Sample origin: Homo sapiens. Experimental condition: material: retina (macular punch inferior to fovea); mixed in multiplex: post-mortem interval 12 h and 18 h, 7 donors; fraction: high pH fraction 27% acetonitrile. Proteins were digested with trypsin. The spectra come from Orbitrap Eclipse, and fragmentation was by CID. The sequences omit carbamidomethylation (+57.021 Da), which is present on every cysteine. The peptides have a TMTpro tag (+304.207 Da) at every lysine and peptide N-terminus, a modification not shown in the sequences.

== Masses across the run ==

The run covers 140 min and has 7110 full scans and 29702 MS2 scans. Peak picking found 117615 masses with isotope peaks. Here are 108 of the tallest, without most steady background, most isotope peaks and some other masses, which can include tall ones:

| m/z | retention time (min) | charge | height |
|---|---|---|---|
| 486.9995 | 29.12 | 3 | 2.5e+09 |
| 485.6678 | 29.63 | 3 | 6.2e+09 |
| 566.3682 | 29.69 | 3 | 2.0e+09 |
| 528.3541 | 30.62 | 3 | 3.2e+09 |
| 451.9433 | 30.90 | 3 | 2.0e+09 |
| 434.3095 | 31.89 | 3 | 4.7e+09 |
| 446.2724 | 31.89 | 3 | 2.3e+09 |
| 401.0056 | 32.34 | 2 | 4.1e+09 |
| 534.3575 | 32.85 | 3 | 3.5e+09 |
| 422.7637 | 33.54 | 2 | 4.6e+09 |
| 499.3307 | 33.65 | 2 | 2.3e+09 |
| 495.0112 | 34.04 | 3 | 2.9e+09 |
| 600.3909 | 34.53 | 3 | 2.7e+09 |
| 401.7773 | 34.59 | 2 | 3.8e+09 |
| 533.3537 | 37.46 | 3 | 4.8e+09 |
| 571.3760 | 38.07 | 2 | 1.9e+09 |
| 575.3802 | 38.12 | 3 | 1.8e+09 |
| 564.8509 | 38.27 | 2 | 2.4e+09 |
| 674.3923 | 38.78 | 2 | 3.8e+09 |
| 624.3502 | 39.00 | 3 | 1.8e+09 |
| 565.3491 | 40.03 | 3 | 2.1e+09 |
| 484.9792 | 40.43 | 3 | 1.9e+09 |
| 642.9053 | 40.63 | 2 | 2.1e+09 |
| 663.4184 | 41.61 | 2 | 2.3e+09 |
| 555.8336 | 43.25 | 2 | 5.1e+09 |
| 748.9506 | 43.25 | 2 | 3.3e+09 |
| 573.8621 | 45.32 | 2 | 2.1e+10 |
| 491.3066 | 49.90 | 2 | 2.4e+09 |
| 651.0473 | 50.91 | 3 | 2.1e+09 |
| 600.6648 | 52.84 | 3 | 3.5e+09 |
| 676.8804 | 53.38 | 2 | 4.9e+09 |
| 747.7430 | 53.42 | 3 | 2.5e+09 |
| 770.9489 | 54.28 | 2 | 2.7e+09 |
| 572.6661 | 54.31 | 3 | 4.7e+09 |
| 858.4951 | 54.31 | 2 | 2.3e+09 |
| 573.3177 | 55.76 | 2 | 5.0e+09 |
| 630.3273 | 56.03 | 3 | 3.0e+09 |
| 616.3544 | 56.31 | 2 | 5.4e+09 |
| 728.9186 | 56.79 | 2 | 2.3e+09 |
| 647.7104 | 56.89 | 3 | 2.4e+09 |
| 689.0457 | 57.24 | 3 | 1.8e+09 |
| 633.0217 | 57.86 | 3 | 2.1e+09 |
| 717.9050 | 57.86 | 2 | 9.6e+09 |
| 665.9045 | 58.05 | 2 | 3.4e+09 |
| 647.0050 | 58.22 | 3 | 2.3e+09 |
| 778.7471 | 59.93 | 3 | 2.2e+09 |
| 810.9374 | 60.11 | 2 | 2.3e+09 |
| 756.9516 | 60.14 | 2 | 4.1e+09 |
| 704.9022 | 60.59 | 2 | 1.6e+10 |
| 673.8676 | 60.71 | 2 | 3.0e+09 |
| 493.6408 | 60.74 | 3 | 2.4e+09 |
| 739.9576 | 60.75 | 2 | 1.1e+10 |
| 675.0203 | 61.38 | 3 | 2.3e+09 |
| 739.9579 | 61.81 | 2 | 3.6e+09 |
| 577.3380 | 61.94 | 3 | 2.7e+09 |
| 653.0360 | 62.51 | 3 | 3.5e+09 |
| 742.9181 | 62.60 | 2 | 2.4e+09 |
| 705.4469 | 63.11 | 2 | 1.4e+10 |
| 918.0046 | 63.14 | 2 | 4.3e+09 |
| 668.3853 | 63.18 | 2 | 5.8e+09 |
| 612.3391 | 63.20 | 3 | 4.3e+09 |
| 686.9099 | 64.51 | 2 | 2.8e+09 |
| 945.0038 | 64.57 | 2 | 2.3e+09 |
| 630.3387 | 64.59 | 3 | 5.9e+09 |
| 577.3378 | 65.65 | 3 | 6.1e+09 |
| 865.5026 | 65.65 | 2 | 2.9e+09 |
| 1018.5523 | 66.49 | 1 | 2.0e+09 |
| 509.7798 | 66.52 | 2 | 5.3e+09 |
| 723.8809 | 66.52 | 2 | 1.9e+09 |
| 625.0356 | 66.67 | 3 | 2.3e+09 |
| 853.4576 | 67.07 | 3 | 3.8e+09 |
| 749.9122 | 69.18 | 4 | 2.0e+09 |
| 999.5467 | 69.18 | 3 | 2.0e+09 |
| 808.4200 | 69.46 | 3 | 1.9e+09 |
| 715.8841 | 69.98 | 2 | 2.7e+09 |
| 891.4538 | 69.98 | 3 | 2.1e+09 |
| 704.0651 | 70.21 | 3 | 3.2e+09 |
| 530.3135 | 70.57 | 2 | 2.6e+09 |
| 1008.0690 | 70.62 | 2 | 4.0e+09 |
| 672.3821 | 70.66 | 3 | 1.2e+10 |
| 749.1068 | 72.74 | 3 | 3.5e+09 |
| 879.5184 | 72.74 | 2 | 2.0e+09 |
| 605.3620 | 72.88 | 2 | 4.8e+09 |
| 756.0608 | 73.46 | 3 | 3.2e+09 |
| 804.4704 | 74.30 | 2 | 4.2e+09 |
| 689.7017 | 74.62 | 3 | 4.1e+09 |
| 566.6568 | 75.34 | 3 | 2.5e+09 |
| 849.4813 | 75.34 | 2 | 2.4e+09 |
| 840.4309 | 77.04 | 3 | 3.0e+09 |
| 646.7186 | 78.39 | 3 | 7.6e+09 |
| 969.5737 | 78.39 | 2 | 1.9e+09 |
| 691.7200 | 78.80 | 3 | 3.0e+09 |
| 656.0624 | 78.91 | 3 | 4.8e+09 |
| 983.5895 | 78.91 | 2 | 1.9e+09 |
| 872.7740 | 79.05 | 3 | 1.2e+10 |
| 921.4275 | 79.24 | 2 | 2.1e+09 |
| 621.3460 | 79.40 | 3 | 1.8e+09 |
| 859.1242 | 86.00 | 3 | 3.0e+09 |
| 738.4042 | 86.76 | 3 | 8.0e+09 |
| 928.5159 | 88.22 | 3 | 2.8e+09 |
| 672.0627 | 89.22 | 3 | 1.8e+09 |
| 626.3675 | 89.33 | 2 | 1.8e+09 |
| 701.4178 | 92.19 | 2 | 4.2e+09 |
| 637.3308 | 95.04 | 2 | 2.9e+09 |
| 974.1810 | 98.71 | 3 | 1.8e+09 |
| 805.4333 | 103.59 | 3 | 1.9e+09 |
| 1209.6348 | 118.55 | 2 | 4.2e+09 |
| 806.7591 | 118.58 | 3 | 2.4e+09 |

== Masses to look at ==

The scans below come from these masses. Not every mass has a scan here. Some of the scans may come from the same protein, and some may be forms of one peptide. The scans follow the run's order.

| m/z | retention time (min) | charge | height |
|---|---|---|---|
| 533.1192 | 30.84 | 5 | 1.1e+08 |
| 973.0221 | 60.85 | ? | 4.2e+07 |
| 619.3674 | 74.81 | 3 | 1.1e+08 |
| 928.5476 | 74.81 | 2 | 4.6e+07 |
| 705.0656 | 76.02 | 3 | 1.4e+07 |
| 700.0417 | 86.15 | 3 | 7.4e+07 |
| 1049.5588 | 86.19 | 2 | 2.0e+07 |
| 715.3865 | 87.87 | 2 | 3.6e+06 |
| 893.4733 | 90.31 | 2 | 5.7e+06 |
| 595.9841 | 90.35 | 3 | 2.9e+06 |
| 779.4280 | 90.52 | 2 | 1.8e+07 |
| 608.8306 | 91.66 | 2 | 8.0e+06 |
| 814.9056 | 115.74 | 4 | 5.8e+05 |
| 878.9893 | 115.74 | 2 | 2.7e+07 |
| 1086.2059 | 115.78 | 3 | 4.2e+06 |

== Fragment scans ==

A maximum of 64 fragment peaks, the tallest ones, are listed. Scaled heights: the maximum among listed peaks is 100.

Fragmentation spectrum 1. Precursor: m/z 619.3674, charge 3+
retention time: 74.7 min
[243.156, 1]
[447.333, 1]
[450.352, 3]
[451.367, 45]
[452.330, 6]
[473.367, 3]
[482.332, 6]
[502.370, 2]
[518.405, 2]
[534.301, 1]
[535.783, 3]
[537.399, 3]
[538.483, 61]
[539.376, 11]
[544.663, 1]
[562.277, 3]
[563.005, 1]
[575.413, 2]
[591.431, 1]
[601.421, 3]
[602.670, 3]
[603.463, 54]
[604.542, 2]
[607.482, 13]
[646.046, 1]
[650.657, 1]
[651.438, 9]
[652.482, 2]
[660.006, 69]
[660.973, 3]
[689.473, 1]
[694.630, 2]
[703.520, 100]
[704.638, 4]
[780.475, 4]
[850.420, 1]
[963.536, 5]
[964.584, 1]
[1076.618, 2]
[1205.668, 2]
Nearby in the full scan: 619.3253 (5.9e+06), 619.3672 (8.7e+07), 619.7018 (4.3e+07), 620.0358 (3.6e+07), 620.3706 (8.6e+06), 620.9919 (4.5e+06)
Fragment assignments: y3 +ISK at 651.438 | y4 +E at 780.475 | b6 at 963.536 | b7 +L at 1076.618 | b8 +E at 1205.668
Possible peptides:
1) LSDETLLEISK [probable]
From: Hexokinase-2 (HK2, P52789)

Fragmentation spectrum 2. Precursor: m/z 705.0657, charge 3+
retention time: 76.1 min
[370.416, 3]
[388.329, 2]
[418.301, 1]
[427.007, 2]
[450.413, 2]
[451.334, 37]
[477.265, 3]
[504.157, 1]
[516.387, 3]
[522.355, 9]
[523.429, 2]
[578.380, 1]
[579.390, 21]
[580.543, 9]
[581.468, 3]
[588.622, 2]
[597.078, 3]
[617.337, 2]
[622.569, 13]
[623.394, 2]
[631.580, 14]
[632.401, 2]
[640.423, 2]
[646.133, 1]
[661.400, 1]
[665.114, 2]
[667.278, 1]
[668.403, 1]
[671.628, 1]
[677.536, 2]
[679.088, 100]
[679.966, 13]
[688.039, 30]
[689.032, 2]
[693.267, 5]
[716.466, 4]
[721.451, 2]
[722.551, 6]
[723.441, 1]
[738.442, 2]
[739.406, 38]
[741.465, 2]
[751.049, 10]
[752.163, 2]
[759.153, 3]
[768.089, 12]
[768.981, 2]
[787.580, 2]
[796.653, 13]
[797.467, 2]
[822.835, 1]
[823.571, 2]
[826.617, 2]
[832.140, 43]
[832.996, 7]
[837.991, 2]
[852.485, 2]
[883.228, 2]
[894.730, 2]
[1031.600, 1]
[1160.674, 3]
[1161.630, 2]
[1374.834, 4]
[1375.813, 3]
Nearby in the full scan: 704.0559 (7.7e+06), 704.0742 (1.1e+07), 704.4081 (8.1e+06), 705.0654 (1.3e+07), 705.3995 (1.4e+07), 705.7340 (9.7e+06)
Fragment assignments: y1 +K at 451.334 | y2 +A at 522.355 | y3 +G at 579.390 | y4 +C at 739.406 | y5 +I at 852.485 | y6++ +T at 477.265 | b4 at 716.466 | b7 +SDL at 1031.600 | b8 +E at 1160.674 | b10 +TI at 1374.834
Possible peptides:
1) QALVSDLETICGAK [confident]
From: Tripartite motif-containing protein 3 (TRIM3, O75382)

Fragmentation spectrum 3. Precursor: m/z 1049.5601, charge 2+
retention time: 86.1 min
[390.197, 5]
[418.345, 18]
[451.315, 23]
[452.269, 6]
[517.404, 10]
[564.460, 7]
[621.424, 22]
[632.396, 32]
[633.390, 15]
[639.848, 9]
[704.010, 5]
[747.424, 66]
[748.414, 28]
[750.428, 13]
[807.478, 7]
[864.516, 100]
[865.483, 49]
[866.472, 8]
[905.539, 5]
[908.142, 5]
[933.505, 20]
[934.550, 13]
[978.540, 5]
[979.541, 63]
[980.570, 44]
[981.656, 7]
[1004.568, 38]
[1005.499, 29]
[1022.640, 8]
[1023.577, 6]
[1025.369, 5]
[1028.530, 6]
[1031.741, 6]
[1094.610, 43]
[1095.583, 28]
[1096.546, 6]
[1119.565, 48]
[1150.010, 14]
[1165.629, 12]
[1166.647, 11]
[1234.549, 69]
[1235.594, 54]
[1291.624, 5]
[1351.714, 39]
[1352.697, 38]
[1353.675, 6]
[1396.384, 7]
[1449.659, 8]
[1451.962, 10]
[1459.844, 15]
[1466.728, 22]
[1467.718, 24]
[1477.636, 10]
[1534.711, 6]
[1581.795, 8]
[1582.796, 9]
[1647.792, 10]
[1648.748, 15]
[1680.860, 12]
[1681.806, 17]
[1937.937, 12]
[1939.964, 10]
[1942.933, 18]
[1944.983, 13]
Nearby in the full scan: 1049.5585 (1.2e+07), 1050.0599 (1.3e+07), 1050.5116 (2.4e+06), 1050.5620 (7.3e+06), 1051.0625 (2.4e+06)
Fragment assignments: y1 +K at 451.315 | y3 +GL at 621.424 | y4 +W at 807.478 | y5 +G at 864.516 | y6 +D at 979.541 | y7 +N[Deamidated] at 1094.610 | y8 +A at 1165.629 | y9 +W at 1351.714 | y10 +D at 1466.728 | y11 +D at 1581.795 | y12 +V at 1680.860 | b3 +IVD at 632.396 | b4 +D at 747.424 | b5 +W at 933.505 | b6 +A at 1004.568 | b7 +N[Deamidated] at 1119.565 | b8 +D at 1234.549 | b9 +G at 1291.624 | b10 +W at 1477.636 | b11 +G at 1534.711 | b12 +L at 1647.792 | y10-NH3 at 1449.659 | b3 isotope at 633.390 | y8 isotope at 1166.647 | y9 isotope at 1352.697 | y10 isotope at 1467.718 | y11 isotope at 1582.796
Possible peptides:
1) IVDDWAN[Deamidated]DGWGLK [confident]
From: Calnexin (CANX, P27824)

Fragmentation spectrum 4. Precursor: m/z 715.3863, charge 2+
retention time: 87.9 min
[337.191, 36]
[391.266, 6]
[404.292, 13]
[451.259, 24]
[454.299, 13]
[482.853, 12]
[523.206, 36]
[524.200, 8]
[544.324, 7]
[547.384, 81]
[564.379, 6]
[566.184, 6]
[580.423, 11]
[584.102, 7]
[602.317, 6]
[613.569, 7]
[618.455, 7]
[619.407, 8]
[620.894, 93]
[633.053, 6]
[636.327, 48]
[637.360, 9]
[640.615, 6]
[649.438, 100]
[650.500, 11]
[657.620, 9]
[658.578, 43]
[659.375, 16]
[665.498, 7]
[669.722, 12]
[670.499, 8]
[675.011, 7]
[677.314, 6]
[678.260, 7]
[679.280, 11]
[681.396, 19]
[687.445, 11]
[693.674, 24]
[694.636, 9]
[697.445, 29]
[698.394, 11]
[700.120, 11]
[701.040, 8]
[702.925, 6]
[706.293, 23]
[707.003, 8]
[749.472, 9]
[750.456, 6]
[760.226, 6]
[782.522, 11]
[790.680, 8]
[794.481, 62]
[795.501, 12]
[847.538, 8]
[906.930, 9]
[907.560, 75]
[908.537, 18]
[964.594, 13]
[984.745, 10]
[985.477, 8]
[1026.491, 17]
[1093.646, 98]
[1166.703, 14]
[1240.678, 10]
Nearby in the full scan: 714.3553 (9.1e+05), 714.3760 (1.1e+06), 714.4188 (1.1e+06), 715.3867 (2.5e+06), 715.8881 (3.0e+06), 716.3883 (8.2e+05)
Fragment assignments: y5 at 523.206 | y6 +L at 636.327 | y10 at 1026.491 | b1 +V at 404.292 | b4 +GGY at 681.396 | b5 +I at 794.481 | b6 +L at 907.560 | b7 +G at 964.594 | b8 +E at 1093.646 | b9 +F at 1240.678 | y5 isotope at 524.200
Possible peptides:
1) VGGYILGEFGN [confident]
From: AP-2 complex subunit alpha-1 (AP2A1, O95782) (or a close relative)

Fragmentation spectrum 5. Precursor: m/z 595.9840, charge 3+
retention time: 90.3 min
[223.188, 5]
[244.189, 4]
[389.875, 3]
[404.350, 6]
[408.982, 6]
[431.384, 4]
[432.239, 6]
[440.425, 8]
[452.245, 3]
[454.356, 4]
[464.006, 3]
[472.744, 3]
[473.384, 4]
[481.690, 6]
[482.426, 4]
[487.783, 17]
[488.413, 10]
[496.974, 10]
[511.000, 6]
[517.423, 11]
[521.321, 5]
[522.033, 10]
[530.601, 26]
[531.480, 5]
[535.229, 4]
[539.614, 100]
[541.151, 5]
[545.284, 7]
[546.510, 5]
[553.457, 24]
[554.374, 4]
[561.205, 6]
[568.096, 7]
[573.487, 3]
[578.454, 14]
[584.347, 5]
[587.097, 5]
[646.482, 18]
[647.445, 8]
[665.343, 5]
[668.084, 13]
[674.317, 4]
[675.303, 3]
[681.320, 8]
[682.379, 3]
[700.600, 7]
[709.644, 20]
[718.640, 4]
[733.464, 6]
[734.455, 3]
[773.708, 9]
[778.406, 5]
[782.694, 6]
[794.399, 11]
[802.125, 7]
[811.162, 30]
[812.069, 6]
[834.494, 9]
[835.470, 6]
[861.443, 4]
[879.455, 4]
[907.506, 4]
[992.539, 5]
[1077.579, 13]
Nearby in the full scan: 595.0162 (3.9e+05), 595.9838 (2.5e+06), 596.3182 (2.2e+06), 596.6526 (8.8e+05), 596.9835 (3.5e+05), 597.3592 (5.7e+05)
Fragment assignments: y6 at 681.320 | y7 +I at 794.399 | b4 at 778.406 | b5 +T at 879.455 | b6 +I at 992.539 | b5-H2O at 861.443
Possible peptides:
1) MNDLTIIQTTQGF [probable]
From: Phosphopentomutase (PGM2, Q96G03)

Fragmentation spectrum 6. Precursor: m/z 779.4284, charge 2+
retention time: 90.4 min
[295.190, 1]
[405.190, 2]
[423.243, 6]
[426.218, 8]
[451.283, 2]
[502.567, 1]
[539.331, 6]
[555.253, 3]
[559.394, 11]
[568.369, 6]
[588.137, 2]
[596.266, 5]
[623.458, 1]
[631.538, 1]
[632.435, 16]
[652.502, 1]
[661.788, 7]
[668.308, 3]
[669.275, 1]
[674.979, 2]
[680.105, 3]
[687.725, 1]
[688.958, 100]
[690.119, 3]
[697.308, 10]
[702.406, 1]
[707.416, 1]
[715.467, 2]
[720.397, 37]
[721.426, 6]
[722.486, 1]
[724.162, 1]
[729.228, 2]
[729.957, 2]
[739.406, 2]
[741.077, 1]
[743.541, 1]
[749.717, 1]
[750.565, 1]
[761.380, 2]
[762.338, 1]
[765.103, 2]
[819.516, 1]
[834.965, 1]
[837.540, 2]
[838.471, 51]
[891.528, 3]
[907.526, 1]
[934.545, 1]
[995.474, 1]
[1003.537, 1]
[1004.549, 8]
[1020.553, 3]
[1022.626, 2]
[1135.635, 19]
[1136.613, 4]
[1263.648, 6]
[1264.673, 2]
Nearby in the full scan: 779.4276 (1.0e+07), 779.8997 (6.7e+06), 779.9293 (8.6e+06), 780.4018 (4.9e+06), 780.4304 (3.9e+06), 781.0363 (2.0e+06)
Fragment assignments: y6 at 720.397 | b4 at 739.406 | b5 +V at 838.471 | b8 +PSI at 1135.635 | b7-H2O at 1004.549
Possible peptides:
1) AFTDVPSIQIY [likely]
From: CLIP-associating protein 2 (CLASP2, O75122), if the peptide is right

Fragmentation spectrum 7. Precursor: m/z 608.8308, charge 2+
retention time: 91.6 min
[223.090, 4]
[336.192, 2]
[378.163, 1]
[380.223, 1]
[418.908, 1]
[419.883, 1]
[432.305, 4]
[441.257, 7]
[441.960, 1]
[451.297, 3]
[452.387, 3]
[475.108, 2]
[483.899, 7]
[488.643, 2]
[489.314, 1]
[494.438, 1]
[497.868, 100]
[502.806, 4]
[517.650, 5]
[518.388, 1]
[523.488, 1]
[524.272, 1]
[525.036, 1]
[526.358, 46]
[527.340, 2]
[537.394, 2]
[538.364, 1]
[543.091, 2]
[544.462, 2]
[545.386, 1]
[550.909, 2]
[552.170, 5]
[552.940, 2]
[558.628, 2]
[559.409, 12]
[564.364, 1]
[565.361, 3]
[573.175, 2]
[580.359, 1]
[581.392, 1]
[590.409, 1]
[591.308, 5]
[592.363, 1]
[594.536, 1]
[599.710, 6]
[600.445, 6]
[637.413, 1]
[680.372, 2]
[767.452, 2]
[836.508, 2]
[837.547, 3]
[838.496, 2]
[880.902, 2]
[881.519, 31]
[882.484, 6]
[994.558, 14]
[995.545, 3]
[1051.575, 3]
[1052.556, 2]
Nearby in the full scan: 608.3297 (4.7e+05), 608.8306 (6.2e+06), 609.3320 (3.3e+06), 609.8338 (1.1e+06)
Fragment assignments: y3 +IGF at 336.192 | b2 +FL at 565.361 | b3 +D at 680.372 | b4 +S at 767.452 | b6 +NI at 994.558 | b7 +G at 1051.575 | b6 isotope at 995.545
Possible peptides:
1) FLDSNIGF [probable]
From: Rod cGMP-specific 3',5'-cyclic phosphodiesterase subunit alpha (PDE6A, P16499)

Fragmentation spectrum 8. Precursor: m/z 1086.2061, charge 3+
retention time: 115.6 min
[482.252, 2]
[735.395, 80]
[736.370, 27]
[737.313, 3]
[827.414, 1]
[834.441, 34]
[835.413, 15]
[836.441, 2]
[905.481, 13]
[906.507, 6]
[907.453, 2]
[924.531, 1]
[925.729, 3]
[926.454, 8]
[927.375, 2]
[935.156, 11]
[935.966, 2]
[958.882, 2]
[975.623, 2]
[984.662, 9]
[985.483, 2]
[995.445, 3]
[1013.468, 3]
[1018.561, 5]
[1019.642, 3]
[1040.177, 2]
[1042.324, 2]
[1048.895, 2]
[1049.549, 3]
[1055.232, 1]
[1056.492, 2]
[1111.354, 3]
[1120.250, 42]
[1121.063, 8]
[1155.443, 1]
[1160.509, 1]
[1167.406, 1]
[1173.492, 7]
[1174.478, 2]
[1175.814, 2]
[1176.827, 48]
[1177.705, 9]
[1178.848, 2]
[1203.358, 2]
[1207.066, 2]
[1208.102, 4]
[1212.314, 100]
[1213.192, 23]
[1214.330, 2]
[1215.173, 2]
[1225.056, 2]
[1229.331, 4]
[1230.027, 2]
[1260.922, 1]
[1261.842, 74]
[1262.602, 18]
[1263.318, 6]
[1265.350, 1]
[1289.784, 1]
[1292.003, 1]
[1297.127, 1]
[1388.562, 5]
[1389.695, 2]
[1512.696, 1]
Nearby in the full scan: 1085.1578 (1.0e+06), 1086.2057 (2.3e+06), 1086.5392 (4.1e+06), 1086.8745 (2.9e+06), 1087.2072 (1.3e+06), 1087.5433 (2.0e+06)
Fragment assignments: y4 at 482.252 | y7 +PGV at 735.395 | y8 +V at 834.441 | y9 +A at 905.481 | y10 +L at 1018.561 | b5 at 926.454 | b6 +S at 1013.468 | b7 +C at 1173.492 | b10 +PEL at 1512.696 | y19-NH3++ at 985.483 | y23-NH3++ at 1207.066 | b6-H2O at 995.445 | b7 isotope at 1174.478
Possible peptides:
1) DDYEVSCPELDQLVEAALAVPGVYGSR [probable]
From: Galactokinase (GALK1, P51570)

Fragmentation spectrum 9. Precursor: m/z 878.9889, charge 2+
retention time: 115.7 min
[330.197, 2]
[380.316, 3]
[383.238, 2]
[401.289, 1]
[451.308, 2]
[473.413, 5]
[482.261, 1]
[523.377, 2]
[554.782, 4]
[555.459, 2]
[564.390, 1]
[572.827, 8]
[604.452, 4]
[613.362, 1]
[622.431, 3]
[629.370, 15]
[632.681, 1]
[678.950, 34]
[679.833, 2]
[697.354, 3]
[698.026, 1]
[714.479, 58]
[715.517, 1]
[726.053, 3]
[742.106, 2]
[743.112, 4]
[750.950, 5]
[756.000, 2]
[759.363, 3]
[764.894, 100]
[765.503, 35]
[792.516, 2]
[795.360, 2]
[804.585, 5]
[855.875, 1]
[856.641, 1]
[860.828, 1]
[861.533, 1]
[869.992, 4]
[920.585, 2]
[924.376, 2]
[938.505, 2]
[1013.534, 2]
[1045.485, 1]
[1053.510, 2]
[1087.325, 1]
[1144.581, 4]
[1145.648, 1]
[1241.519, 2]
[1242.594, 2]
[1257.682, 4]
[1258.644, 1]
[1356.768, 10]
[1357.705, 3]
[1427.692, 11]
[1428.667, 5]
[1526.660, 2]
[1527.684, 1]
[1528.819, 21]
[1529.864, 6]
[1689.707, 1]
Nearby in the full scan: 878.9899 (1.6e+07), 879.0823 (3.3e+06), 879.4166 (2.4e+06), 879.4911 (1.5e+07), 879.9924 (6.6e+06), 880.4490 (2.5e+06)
Fragment assignments: y3 +TPL at 330.197 | b6 at 1045.485 | b7 +V at 1144.581 | b8 +L at 1257.682 | b9 +V at 1356.768 | b11 +AT at 1528.819 | y4-H2O at 383.238 | parent-H2O++ at 869.992
Possible peptides:
1) SDFYDIVLVATPL [probable]
From: Prenylcysteine oxidase 1 (PCYOX1, Q9UHG3)

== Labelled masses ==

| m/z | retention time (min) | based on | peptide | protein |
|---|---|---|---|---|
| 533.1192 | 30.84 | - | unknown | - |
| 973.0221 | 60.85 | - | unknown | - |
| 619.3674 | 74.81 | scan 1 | LSDETLLEISK | HK2 |
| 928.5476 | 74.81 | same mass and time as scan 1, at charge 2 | LSDETLLEISK | HK2 |
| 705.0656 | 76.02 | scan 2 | QALVSDLETICGAK | TRIM3 |
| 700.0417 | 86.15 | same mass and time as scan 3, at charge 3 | IVDDWAN[Deamidated]DGWGLK | CANX |
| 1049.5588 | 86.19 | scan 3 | IVDDWAN[Deamidated]DGWGLK | CANX |
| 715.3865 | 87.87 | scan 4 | VGGYILGEFGN | AP2A1 (or a close relative) |
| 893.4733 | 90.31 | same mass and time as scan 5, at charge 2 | MNDLTIIQTTQGF | PGM2 |
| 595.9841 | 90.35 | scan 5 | MNDLTIIQTTQGF | PGM2 |
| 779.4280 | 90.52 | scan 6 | AFTDVPSIQIY (uncertain) | CLASP2, if the peptide is right |
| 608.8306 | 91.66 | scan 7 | FLDSNIGF | PDE6A |
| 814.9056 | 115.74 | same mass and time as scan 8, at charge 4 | DDYEVSCPELDQLVEAALAVPGVYGSR | GALK1 |
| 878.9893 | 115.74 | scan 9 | SDFYDIVLVATPL | PCYOX1 |
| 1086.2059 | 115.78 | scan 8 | DDYEVSCPELDQLVEAALAVPGVYGSR | GALK1 |